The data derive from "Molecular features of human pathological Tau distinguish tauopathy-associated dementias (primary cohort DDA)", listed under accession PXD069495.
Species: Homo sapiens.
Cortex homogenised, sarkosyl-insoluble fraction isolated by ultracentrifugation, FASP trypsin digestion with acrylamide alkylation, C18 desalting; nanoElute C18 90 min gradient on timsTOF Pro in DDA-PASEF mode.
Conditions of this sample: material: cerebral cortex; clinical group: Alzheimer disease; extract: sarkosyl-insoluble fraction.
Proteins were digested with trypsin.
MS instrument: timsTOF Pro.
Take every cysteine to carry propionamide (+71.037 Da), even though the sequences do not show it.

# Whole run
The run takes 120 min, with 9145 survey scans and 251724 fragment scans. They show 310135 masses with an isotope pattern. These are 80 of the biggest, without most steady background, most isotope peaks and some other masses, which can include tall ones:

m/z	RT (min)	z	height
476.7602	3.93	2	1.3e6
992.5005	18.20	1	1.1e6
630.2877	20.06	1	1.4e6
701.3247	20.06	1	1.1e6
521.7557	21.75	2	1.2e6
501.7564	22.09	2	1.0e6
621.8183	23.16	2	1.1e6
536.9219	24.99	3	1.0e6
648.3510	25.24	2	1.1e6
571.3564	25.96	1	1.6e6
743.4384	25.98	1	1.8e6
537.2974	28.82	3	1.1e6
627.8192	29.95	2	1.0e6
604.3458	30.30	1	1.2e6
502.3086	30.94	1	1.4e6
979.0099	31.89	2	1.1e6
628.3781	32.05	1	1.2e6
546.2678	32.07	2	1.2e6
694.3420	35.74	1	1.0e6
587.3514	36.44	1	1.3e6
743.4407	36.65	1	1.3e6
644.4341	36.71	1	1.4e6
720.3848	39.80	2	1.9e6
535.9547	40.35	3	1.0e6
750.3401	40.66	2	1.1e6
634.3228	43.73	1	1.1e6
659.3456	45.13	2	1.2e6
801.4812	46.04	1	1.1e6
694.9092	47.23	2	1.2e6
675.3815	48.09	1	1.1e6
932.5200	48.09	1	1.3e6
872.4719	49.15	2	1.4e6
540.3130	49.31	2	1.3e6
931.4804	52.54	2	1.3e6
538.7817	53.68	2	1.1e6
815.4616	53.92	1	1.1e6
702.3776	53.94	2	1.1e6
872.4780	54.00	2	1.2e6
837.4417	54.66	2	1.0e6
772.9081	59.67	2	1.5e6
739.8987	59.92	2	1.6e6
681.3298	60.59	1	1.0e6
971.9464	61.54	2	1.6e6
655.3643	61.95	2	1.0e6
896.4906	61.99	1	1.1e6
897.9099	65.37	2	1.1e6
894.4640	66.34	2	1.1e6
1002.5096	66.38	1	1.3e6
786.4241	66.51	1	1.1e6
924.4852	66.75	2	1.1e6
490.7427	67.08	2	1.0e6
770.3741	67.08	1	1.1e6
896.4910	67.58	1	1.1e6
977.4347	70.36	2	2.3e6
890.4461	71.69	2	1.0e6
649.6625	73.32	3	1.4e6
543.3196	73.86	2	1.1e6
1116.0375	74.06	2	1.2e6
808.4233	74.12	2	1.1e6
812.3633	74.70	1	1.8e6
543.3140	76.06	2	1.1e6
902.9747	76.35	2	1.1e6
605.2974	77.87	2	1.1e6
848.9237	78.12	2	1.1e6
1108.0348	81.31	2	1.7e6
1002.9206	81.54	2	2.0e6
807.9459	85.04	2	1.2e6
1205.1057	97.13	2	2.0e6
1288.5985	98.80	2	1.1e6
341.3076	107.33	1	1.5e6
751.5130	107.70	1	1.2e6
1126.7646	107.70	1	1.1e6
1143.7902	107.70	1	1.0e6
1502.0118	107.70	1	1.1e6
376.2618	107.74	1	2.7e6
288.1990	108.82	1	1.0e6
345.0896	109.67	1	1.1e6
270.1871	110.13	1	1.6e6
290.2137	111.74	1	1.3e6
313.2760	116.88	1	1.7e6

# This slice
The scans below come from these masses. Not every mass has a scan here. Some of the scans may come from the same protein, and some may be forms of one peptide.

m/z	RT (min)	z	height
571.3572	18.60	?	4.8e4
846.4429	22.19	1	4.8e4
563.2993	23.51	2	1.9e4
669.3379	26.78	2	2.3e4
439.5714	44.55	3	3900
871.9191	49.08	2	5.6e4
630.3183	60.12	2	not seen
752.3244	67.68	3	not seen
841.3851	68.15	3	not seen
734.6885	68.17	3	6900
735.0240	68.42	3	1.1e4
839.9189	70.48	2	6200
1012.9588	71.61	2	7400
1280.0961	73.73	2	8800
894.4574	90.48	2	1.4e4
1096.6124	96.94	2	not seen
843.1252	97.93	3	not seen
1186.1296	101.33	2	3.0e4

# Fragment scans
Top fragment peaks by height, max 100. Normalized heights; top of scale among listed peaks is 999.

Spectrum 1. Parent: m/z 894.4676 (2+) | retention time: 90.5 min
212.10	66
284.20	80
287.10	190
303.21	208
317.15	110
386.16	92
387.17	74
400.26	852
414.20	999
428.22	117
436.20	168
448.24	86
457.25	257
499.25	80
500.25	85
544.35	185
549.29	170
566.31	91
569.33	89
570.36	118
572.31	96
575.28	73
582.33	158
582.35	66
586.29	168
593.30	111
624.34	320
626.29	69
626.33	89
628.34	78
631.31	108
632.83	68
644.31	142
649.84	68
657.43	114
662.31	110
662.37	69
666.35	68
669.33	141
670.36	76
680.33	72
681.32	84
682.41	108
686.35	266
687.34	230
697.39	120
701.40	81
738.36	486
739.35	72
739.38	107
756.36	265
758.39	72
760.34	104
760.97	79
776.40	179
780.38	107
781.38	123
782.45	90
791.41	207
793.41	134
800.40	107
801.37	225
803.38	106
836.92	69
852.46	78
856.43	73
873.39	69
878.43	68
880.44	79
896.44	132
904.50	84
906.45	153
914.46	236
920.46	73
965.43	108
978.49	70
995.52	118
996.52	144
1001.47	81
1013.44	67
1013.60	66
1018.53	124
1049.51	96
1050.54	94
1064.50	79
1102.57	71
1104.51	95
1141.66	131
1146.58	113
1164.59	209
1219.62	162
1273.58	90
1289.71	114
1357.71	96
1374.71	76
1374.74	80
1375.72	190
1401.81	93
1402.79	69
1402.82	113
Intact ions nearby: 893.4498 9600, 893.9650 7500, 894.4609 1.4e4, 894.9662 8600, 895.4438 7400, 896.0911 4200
What each peak is: y3 (317.15) | y4 (414.20) | y6 (624.34) | y10 (995.52) | b6 (593.30) | b7 (680.33) | b8 (793.41) | b9 (880.44) | b11 (1050.54) | b12 (1164.59) | b14 (1374.74) | y10-NH3 (978.49) | b6-H2O (575.28) | b7-H2O (662.31) | b12-H2O (1146.58) | b14-NH3 (1357.71) | y10 iso1 (996.52)
Proposed peptide: FSTSGLSISGLNPLPNPS
Est. probability: 90%

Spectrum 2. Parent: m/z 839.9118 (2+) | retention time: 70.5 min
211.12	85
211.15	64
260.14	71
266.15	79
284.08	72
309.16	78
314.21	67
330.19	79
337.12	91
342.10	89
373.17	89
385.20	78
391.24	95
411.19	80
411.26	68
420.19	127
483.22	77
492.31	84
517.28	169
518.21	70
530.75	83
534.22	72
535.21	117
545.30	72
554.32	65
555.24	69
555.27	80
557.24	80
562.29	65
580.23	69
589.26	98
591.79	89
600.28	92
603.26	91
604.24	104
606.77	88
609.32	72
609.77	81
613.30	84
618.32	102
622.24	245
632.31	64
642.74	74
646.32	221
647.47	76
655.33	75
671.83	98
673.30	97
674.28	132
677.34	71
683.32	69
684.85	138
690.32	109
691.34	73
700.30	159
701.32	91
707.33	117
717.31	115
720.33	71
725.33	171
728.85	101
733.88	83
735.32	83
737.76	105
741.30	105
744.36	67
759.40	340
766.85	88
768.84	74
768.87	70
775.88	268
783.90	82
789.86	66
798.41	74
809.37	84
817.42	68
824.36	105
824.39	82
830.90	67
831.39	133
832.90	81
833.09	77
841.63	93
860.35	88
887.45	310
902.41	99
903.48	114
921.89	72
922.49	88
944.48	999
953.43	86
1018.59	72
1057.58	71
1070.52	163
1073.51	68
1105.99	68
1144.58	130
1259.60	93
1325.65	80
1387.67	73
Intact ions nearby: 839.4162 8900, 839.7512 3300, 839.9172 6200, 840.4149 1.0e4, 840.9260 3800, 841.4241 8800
What each peak is: y4 (517.28) | y5 (646.32) | y6 (759.40) | y7 (887.45) | y8 (944.48) | y9 (1057.58) | y10 (1144.58) | y11 (1259.60) | y12 (1387.67) | y13++ (775.88) | b4 (420.19) | b5 (535.21) | b6 (622.24) | b7 (735.32) | b6-H2O (604.24) | b7-H2O (717.31) | b9-H2O (902.41) | a7 (707.33) | p-H2O++ (830.90) | p-NH3++ (831.39)
Proposed peptide: AGYQDSIGQLENDLR
Est. probability: 99%

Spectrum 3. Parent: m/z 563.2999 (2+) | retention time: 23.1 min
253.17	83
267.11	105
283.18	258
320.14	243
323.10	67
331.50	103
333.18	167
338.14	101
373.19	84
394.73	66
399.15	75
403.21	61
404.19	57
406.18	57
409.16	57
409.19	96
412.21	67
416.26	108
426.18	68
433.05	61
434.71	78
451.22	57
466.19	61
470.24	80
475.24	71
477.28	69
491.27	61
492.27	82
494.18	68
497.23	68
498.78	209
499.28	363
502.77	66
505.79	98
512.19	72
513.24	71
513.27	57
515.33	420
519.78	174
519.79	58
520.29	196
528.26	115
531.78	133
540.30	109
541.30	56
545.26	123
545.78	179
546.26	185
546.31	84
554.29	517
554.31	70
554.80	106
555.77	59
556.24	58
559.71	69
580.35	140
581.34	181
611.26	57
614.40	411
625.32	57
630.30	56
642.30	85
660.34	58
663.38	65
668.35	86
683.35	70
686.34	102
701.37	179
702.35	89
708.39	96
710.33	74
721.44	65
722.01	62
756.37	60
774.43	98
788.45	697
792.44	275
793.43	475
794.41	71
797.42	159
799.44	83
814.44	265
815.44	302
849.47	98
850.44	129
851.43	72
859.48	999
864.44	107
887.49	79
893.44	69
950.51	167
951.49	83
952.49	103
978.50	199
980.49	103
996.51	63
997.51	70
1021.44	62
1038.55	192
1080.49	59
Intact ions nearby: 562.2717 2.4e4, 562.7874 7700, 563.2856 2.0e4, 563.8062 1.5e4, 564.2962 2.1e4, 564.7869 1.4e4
What each peak is: y4 (416.26) | y5 (515.33) | y6 (614.40) | y7 (788.45) | y7++ (394.73) | y8 (859.48) | y9++ (498.78) | b2 (267.11) | b3 (338.14) | b4 (512.19) | b5 (611.26) | b6 (710.33) | b9 (951.49) | b3-H2O (320.14) | b4-H2O (494.18) | p-H2O++ (554.29) | CVV internal (373.19)
Proposed peptide: EHACVVAGLR
Est. probability: 99%

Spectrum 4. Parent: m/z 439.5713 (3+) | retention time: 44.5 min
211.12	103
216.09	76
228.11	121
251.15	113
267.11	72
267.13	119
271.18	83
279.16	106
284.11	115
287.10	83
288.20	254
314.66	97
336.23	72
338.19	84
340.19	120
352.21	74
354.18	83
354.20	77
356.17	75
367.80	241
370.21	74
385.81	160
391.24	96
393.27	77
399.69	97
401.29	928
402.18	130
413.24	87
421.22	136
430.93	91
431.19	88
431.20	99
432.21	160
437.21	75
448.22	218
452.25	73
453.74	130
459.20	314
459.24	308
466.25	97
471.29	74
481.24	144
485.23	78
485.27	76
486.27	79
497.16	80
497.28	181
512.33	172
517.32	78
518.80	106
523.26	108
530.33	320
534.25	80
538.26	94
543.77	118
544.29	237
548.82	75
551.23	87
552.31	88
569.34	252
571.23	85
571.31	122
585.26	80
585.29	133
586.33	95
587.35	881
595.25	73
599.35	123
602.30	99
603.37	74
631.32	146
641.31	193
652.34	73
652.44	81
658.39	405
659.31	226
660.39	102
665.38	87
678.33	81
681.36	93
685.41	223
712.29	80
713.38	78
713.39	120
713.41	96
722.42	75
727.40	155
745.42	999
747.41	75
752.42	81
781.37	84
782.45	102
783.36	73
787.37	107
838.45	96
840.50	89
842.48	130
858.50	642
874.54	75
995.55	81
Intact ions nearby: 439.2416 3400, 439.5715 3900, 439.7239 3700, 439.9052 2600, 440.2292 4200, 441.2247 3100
What each peak is: y2 (288.20) | y3 (401.29) | y4 (530.33) | y5 (587.35) | y6 (658.39) | y7 (745.42) | y8 (858.50) | y9 (995.55) | y10++ (548.82) | b4 (459.20) | b6 (659.31) | b8 (787.37) | y2-NH3 (271.18) | y4-H2O (512.33) | y5-H2O (569.34) | y7-H2O (727.40) | y8-H2O (840.50) | b6-H2O (641.31) | a4 (431.20) | HLS internal (338.19) | GELL internal (413.24)
Proposed peptide: GYTHLSAGELLR
Est. probability: 99%

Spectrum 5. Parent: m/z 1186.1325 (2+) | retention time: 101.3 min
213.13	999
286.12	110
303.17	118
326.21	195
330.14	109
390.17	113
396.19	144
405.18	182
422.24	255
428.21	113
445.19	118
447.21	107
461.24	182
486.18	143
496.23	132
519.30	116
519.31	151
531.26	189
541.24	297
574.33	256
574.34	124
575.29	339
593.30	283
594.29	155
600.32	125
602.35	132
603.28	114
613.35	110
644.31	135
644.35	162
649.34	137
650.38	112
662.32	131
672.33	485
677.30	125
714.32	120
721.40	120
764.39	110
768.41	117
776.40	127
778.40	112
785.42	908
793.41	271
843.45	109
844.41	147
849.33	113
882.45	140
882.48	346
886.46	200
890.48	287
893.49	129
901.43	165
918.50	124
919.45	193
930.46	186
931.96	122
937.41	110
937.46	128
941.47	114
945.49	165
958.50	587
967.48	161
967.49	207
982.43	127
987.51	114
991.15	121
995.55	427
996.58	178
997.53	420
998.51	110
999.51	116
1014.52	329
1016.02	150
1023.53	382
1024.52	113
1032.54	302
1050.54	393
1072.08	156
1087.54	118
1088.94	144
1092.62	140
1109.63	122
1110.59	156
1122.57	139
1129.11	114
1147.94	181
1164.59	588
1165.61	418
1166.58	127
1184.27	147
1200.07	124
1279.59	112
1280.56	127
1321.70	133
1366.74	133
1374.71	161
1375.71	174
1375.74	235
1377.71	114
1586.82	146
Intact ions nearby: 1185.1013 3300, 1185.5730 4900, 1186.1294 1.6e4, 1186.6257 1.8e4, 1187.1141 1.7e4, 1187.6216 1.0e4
Compared with scan 1, this peptide measures about 583.33 Da heavier. Recurring here: that scan's b6, b8, b11, b12 and b14. Shifted by that mass: scan 1's y4 to 997.53 (y9 here).
What each peak is: y2 (213.13) | y3 (326.21) | y5 (602.35) | y9 (997.53) | y12 (1321.70) | b6 (593.30) | b8 (793.41) | b10 (937.46) | b11 (1050.54) | b12 (1164.59) | b14 (1374.71) | y8-H2O (882.48) | y10-H2O (1092.62) | b4-H2O (405.18) | b6-H2O (575.29) | b7-H2O (662.32) | b10-H2O (919.45) | b11-H2O (1032.54) | PNPS internal (396.19) | NPLP internal (422.24) | PSYLL internal (574.33) | PNPSYL internal (672.33) | b14 iso1 (1375.71)
Proposed peptide: FSTSGLSISGLNPLPNPSYLLPP
Est. probability: 90%

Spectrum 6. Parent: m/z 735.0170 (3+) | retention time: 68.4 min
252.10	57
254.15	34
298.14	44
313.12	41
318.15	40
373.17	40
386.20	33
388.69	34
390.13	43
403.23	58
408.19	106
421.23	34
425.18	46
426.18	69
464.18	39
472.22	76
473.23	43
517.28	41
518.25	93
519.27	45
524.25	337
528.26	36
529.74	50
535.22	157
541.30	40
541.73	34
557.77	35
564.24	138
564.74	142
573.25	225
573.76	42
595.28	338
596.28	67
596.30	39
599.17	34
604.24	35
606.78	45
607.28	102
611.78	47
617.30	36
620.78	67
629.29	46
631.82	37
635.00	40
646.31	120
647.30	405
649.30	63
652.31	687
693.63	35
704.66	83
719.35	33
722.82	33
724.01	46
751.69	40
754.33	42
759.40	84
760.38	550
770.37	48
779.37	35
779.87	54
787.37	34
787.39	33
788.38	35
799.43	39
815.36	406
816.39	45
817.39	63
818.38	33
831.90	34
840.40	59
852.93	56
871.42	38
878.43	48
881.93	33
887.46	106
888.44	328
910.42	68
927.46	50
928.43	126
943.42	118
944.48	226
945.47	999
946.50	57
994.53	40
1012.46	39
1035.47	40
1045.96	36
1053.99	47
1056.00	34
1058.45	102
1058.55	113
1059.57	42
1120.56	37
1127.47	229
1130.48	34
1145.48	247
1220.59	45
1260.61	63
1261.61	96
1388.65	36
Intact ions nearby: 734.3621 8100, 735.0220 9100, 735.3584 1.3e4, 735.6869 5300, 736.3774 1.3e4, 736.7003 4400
What each peak is: y3 (403.23) | y4 (518.25) | y5 (647.30) | y6 (760.38) | y7 (888.44) | y8 (945.47) | y8++ (473.23) | y9 (1058.55) | y11 (1260.61) | y12 (1388.65) | y15++ (840.40) | b4 (425.18) | b5 (524.25) | b6 (595.28) | b6++ (298.14) | b7 (652.31) | b8 (815.36) | b8++ (408.19) | b9 (943.42) | b9++ (472.22) | b10 (1058.45) | b10++ (529.74) | b11 (1145.48) | b11++ (573.25) | y3-NH3 (386.20) | y5-H2O (629.29) | y7-NH3 (871.42) | y8-H2O (927.46) | y8-NH3 (928.43) | y15-NH3++ (831.90) | b11-H2O (1127.47) | b11-H2O++ (564.24) | b11-NH3++ (564.74) | b12-H2O++ (620.78) | b13-H2O++ (649.30) | DSIG internal (373.17) | GYQD internal (464.18) | y11 iso1 (1261.61)
Proposed peptide: HSAEVAGYQDSIGQLEN[Deamidated]DLR
Est. probability: 95%

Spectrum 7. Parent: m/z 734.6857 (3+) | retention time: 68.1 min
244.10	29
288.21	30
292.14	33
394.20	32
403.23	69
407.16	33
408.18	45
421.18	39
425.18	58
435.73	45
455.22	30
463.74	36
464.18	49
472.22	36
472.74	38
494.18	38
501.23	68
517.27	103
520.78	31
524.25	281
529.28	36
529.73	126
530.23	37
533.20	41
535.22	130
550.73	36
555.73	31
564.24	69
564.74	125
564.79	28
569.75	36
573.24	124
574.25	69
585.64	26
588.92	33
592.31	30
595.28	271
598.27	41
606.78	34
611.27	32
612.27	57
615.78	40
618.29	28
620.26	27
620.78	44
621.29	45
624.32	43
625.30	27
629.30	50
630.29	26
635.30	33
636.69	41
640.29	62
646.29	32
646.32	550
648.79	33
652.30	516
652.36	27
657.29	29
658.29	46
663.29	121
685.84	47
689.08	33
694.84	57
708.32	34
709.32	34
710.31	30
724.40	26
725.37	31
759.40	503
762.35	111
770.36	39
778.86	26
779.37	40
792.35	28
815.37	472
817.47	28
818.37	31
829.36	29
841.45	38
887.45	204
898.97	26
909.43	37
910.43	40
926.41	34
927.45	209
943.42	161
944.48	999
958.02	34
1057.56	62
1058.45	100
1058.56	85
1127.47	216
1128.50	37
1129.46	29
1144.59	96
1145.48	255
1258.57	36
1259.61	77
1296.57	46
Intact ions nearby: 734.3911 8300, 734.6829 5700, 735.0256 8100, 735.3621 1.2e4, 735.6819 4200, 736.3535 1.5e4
Relative to scan 6, this peptide measures about 0.99 Da lighter. Shared peaks include scan 6's b8++, b9, b9++, b10, b10++, b11, b11++ and y3. Moved by the same mass: scan 6's y4 to 517.27, y5 to 646.32, y6 to 759.40, y7 to 887.45, y8 to 944.48.
What each peak is: y3 (403.23) | y4 (517.27) | y5 (646.32) | y6 (759.40) | y7 (887.45) | y8 (944.48) | y8++ (472.74) | y9 (1057.56) | y9++ (529.28) | y10 (1144.59) | y11 (1259.61) | b4 (425.18) | b5 (524.25) | b6 (595.28) | b7 (652.30) | b8 (815.37) | b8++ (408.18) | b9 (943.42) | b9++ (472.22) | b10 (1058.45) | b10++ (529.73) | b11 (1145.48) | b11++ (573.24) | b12 (1258.57) | b13++ (658.29) | y8-NH3 (927.45) | y8-H2O++ (463.74) | y12-NH3++ (685.84) | b4-H2O (407.16) | b9-NH3 (926.41) | b11-H2O (1127.47) | b11-H2O++ (564.24) | b12-H2O++ (620.78) | b15-NH3++ (770.36) | GYQD internal (464.18) | YQDS internal (494.18) | b12-H2O++ iso1 (621.29)
Proposed peptide: HSAEVAGYQDSIGQLENDLR
Est. probability: 99%

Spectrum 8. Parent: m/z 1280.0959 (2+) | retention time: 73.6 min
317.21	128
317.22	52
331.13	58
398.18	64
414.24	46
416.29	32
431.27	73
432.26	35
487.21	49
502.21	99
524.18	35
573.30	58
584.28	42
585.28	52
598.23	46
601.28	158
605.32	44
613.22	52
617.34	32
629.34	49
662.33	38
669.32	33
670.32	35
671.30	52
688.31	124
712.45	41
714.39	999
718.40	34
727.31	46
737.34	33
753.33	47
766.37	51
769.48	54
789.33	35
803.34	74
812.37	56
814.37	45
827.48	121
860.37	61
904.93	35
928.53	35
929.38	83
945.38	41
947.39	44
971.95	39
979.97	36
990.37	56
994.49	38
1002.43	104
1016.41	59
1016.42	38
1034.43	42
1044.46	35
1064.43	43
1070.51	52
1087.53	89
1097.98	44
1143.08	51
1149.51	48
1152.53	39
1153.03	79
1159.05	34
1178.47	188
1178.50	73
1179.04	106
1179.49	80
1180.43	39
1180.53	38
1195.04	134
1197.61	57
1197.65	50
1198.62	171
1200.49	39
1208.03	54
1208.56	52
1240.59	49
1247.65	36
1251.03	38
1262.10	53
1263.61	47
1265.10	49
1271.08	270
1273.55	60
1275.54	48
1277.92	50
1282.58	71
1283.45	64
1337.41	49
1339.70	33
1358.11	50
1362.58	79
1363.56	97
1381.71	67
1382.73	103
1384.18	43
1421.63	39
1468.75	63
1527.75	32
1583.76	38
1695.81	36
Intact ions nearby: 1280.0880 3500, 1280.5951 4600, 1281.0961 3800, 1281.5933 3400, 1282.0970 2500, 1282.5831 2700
What each peak is: y3 (317.22) | y4 (431.27) | y5 (617.34) | y6 (714.39) | y7 (827.48) | y8 (928.53) | y11 (1197.61) | y13 (1381.71) | y14 (1468.75) | y20++ (979.97) | y24++ (1195.04) | b5 (502.21) | b6 (601.28) | b7 (688.31) | b8 (803.34) | b9 (860.37) | b10 (947.39) | b11 (1034.43) | b13 (1178.47) | b14 (1275.54) | b15 (1362.58) | y4-NH3 (414.24) | b10-H2O (929.38) | b11-H2O (1016.42) | p-H2O++ (1271.08)
Proposed peptide: AVSEDVSN[Deamidated]GSSGSPSPGDTLPWNLGK
Est. probability: 98%

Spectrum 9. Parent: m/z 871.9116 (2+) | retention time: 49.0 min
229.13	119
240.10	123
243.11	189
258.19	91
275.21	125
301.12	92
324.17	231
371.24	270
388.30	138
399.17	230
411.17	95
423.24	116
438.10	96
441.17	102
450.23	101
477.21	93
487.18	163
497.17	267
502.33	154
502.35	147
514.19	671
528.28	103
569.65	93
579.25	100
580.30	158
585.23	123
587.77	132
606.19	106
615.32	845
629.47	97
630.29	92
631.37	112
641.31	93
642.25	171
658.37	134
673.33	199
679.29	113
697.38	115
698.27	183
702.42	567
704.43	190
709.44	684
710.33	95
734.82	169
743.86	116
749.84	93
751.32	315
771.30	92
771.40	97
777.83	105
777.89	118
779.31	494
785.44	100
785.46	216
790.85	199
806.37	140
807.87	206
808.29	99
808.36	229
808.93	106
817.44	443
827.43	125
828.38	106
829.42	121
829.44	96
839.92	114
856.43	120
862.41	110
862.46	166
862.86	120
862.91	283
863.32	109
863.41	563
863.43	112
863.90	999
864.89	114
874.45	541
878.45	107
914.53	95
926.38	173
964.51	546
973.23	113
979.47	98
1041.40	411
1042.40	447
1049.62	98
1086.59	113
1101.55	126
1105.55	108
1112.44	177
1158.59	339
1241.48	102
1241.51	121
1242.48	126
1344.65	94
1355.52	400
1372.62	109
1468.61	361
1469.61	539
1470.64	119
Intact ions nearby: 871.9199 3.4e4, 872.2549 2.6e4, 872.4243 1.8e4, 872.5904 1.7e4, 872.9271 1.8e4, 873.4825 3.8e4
What each peak is: no ion series assigned
Proposed peptide: unknown

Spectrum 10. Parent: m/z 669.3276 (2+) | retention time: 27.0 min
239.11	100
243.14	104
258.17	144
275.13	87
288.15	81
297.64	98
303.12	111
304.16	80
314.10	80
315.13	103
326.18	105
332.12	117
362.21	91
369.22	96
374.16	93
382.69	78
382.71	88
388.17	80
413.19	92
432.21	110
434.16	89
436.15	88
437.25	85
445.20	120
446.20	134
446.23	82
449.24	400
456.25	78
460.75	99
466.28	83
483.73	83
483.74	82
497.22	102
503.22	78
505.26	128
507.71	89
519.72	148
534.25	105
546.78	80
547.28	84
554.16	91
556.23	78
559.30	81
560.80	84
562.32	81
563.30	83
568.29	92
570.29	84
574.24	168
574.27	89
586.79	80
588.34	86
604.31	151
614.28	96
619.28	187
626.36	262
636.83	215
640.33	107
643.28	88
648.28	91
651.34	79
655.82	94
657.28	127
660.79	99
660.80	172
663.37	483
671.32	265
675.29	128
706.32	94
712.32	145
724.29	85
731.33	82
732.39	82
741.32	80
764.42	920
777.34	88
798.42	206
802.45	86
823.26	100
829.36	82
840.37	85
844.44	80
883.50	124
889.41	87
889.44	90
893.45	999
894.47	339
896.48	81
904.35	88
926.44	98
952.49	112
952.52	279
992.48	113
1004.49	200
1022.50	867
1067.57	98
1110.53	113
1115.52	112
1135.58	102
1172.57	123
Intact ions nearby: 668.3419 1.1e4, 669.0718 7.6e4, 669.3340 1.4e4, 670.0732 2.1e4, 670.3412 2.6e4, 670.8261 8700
What each peak is: y3 (362.21) | y4 (449.24) | y5 (562.32) | y6 (663.37) | y7 (764.42) | y7++ (382.71) | y8 (893.45) | y9 (1022.50) | y10 (1135.58) | y10++ (568.29) | b4 (445.20) | b5 (574.24) | b6 (675.29) | b8 (889.41) | y4-NH3 (432.21) | y9-H2O (1004.49) | y10-H2O++ (559.30) | b5-H2O (556.23) | b6-H2O (657.28) | a3 (288.15) | p-NH3++ (660.80)
Proposed peptide: SN[Deamidated]IEETTISSQK
Est. probability: 98%

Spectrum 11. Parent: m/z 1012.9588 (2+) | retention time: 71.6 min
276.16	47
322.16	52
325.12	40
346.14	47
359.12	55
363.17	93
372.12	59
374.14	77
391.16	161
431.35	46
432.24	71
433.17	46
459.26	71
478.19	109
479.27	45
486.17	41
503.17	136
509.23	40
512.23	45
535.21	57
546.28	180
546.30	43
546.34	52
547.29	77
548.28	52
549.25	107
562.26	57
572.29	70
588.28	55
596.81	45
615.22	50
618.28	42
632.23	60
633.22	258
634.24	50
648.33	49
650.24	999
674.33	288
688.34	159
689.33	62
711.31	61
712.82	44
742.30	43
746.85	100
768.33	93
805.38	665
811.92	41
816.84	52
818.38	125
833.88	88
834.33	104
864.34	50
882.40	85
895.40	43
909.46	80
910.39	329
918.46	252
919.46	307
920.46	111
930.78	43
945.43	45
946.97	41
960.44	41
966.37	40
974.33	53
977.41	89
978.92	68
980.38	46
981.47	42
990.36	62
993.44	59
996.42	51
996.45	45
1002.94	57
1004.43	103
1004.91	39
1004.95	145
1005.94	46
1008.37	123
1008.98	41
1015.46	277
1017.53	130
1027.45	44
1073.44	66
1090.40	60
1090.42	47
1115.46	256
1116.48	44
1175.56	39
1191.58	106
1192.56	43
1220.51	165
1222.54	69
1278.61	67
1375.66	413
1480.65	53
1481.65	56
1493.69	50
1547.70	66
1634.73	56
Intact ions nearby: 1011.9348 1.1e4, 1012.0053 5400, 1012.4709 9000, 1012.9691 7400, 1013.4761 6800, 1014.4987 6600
What each peak is: y3 (432.24) | y4 (546.28) | y5 (674.33) | y6 (805.38) | y7 (918.46) | y8 (1017.53) | y9 (1191.58) | y10 (1278.61) | y11 (1375.66) | y11++ (688.34) | y13 (1547.70) | y14 (1634.73) | y15++ (882.40) | b3 (391.16) | b4 (478.19) | b5 (535.21) | b6 (650.24) | b8 (834.33) | b9 (1008.37) | b11 (1220.51) | b3-NH3 (374.14) | b6-H2O (632.23) | b6-NH3 (633.22) | b9-H2O (990.36) | b10-NH3 (1090.42) | a3 (363.17) | a9 (980.38) | p-NH3++ (1004.43)
Proposed peptide: FNESGDPSCVIMQNWAR
Est. probability: 99%

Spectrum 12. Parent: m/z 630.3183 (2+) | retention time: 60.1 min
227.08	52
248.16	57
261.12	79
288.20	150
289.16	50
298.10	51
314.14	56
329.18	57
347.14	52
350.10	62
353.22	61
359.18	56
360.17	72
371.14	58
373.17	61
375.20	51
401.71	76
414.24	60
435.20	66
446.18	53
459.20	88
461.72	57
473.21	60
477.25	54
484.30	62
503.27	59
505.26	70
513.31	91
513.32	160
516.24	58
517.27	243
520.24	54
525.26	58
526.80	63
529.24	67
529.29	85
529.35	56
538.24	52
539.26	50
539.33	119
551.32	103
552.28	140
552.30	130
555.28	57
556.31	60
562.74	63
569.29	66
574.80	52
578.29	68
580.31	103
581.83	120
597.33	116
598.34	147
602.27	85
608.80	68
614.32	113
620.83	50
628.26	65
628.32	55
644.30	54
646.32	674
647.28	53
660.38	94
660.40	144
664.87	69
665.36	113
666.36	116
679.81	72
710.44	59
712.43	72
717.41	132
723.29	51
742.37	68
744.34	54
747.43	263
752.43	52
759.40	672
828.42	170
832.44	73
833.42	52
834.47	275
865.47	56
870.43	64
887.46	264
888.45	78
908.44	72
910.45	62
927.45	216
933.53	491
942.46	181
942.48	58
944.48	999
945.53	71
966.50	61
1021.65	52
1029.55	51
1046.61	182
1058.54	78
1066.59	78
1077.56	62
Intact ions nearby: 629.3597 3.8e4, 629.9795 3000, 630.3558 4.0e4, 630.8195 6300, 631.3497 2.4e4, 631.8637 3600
Compared with scan 2, this peptide measures about 419.19 Da lighter. The peaks in common include scan 2's y4, y5, y6, y7 and y8.
What each peak is: y2 (288.20) | y4 (517.27) | y5 (646.32) | y6 (759.40) | y7 (887.46) | y8 (944.48) | b4 (373.17) | b6 (614.32) | y6-NH3 (742.37) | y7-NH3 (870.43) | y8-NH3 (927.45)
Proposed peptide: DSIGQLENDLR
Est. probability: 99%

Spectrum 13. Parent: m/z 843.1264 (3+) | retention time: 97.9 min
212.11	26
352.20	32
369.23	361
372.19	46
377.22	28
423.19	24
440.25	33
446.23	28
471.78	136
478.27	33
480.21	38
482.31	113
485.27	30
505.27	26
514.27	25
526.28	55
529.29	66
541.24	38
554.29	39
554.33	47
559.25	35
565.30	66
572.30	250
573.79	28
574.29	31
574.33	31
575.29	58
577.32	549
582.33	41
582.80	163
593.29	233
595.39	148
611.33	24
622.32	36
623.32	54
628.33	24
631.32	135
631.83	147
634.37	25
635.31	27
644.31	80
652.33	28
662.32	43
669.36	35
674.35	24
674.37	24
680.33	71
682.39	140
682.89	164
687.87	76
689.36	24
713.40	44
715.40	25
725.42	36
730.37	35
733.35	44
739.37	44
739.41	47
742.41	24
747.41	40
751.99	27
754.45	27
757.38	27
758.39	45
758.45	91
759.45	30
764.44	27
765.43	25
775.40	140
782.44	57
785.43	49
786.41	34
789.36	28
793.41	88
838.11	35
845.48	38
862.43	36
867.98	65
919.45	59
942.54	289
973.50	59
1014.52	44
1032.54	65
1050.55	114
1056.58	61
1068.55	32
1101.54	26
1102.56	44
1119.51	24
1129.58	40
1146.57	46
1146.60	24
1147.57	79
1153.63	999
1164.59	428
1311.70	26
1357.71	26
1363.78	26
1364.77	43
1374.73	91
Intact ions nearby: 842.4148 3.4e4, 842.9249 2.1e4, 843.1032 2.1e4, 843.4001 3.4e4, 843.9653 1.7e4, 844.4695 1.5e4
Against scan 5, this peptide measures about 156.11 Da heavier. Shared peaks include that scan's b6, b8, b11, b12 and b14. Shifted by that mass: that scan's y2 to 369.23 (y3 here), y3 to 482.31 (y4 here), y5 to 758.45 (y6 here), y9 to 1153.63 (y10 here).
What each peak is: y3 (369.23) | y4 (482.31) | y5 (595.39) | y6 (758.45) | y7 (845.48) | y8 (942.54) | y8++ (471.78) | y9 (1056.58) | y10 (1153.63) | y10++ (577.32) | y12 (1363.78) | y12++ (682.39) | y13++ (739.41) | y16++ (867.98) | b4 (423.19) | b5 (480.21) | b6 (593.29) | b7 (680.33) | b8 (793.41) | b11 (1050.55) | b12 (1164.59) | b14 (1374.73) | y3-NH3 (352.20) | b6-H2O (575.29) | b7-H2O (662.32) | b8-H2O (775.40) | b9-H2O (862.43) | b10-H2O (919.45) | b11-H2O (1032.54) | b12-H2O (1146.57) | b12-NH3 (1147.57) | b14-NH3 (1357.71) | a6 (565.30) | a7 (652.33) | SGLN internal (372.19) | PNPSY internal (559.25) | PSYLL internal (574.33) | y12++ iso1 (682.89)
Proposed peptide: FSTSGLSISGLNPLPNPSYLLPPR
Est. probability: 99%

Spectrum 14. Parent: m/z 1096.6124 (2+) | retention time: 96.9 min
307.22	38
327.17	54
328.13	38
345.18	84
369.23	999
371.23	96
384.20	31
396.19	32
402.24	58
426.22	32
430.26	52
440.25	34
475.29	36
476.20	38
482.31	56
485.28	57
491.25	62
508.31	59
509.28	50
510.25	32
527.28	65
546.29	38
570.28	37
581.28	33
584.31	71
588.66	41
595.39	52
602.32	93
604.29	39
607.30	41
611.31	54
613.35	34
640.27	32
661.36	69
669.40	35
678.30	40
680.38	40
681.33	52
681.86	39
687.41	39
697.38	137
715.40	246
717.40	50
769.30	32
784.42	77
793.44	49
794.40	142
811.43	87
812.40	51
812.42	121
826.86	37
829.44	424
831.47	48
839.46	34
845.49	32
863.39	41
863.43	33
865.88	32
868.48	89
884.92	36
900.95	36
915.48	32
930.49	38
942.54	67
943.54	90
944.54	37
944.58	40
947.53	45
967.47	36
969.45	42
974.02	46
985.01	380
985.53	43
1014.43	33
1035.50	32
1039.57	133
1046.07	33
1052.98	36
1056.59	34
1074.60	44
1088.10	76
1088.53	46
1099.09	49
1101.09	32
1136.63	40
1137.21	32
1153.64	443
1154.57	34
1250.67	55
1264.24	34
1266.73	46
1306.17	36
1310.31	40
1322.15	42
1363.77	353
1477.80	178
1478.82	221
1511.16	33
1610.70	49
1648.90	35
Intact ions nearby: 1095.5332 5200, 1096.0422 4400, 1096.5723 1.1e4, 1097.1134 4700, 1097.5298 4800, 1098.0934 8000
Against scan 13, this peptide measures about 335.15 Da lighter. Shared peaks include scan 13's y3, y4, y5, y7, y8, y9, y10 and y12. Moved by the same mass: that scan's b7 to 345.18 (b4 here), b11 to 715.40 (b8 here), b12 to 829.44 (b9 here), b14 to 1039.57 (b11 here).
What each peak is: y3 (369.23) | y4 (482.31) | y5 (595.39) | y7 (845.49) | y8 (942.54) | y9 (1056.59) | y10 (1153.64) | y11 (1266.73) | y12 (1363.77) | y13 (1477.80) | b4 (345.18) | b7 (602.32) | b8 (715.40) | b9 (829.44) | b11 (1039.57) | b12 (1136.63) | b13 (1250.67) | b4-H2O (327.17) | b5-H2O (440.25) | b6-H2O (527.28) | b7-H2O (584.31) | b8-H2O (697.38) | b9-H2O (811.43) | b9-NH3 (812.42) | p-NH3++ (1088.10) | PNPS internal (396.19) | y13 iso1 (1478.82)
Proposed peptide: SGLSISGLNPLPNPSYLLPPR
Est. probability: 99%

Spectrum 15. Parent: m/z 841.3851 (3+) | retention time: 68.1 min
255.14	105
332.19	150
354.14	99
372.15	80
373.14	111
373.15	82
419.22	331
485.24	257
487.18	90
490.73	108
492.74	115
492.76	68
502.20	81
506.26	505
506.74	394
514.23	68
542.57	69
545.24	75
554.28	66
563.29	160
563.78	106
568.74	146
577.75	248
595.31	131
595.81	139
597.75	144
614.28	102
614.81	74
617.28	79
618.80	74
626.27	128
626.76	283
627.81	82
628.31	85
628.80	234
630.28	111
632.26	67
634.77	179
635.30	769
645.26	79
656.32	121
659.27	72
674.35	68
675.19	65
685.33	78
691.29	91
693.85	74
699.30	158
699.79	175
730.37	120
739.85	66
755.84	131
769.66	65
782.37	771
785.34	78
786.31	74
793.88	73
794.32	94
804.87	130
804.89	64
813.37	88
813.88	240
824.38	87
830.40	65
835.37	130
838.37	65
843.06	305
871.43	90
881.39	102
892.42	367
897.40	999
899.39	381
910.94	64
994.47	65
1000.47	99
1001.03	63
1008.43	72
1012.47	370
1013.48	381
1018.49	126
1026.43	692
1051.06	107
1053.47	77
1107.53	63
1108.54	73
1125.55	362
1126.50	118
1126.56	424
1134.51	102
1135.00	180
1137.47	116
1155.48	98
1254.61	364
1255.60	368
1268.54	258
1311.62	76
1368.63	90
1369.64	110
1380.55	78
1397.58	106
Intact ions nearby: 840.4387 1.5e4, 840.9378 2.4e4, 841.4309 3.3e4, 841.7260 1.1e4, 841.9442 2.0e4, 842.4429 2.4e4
What each peak is: y8 (899.39) | y9 (1012.47) | y9++ (506.74) | y10 (1125.55) | y10++ (563.29) | y12 (1368.63) | b12 (1397.58) | y8-H2O (881.39) | y9-H2O (994.47) | y10-H2O (1107.53) | y10-NH3 (1108.54) | y10-H2O++ (554.28) | b10-NH3 (1137.47) | b12-NH3 (1380.55) | p-H2O+++ (835.37) | y9 iso1 (1013.48) | y10 iso1 (1126.56) | y12 iso1 (1369.64)
Proposed peptide: TQAEDM[Oxidation]LVSYENIIQTAM[Oxidation]MSSK
Est. probability: 30%
Close rivals: TQAEDM[Oxidation]LVSYENIIQTAMM[Oxidation]SSK (confidence 20%); TQAEDM[Oxidation]LVSYNEIIQTAM[Oxidation]MSSK (confidence 5%)

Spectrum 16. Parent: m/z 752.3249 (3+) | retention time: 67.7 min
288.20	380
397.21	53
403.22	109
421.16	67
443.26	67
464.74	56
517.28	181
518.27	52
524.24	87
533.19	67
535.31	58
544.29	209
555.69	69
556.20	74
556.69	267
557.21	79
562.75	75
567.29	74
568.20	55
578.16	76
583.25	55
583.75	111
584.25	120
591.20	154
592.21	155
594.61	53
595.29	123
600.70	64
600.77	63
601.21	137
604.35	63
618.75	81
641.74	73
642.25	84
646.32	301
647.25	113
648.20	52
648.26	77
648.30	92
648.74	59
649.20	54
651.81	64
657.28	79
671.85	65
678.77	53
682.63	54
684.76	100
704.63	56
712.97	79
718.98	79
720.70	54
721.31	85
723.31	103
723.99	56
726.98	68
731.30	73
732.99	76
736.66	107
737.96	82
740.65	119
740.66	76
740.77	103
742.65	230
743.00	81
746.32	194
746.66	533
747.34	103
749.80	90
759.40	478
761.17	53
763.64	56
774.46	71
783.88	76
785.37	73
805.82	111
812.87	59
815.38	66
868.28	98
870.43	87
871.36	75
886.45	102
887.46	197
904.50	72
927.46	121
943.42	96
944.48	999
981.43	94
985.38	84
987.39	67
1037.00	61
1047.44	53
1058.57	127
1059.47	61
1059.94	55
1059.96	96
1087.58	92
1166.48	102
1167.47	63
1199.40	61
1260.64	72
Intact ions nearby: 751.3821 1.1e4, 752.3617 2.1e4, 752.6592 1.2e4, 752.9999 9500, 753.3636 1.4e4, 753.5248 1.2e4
Compared with scan 7, this peptide measures about 52.92 Da heavier. Recurring here: scan 7's b8, b9, y3, y4, y5, y6, y7 and y8. Moved by the same mass, divided by the ion's charge: that scan's b13++ to 684.76.
What each peak is: y2 (288.20) | y3 (403.22) | y4 (517.28) | y5 (646.32) | y6 (759.40) | y7 (887.46) | y8 (944.48) | y19++ (1059.47) | b5 (524.24) | b6 (595.29) | b8 (815.38) | b9 (943.42) | b13++ (684.76) | y7-NH3 (870.43) | y8-NH3 (927.46) | y11-NH3++ (648.26) | b12-H2O++ (647.25) | p-H2O+++ (746.32) | p-NH3+++ (746.66)
Proposed peptide: HSAEVAGYQDSIGQLENDLR + an iron(III) ion in place of three protons (+52.911 Da) (site open)
Est. probability: 90%

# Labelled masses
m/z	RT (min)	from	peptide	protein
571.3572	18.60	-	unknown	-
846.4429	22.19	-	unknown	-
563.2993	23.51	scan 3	EHACVVAGLR	PRXL2B
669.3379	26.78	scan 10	SN[Deamidated]IEETTISSQK	INA
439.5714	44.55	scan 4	GYTHLSAGELLR	CMPK1
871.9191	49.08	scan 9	unknown	-
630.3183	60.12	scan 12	DSIGQLENDLR	INA
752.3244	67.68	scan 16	HSAEVAGYQDSIGQLENDLR plus an iron(III) ion in place of three protons (+52.911 Da), site not determined	INA
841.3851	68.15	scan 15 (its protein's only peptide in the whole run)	TQAEDM[Oxidation]LVSYENIIQTAM[Oxidation]MSSK (only a guess)	XIRP2, if the peptide is right (rests on one peptide)
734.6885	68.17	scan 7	HSAEVAGYQDSIGQLENDLR	INA
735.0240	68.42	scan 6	HSAEVAGYQDSIGQLEN[Deamidated]DLR	INA
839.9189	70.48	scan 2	AGYQDSIGQLENDLR	INA
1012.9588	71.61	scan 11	FNESGDPSCVIMQNWAR	SART3
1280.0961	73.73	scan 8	AVSEDVSN[Deamidated]GSSGSPSPGDTLPWNLGK	PLEC (or a close relative)
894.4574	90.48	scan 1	FSTSGLSISGLNPLPNPS	INA
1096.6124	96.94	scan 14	SGLSISGLNPLPNPSYLLPPR	INA
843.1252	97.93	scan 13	FSTSGLSISGLNPLPNPSYLLPPR	INA
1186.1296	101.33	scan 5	FSTSGLSISGLNPLPNPSYLLPP	INA

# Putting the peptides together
- Scans 1, 2, 5, 6, 7, 10, 12, 13, 14 and 16: 8 peptides of Alpha-internexin (INA, Q16352). These scans cover residues 347-366, 407-430 and 487-498 of its 499 residues.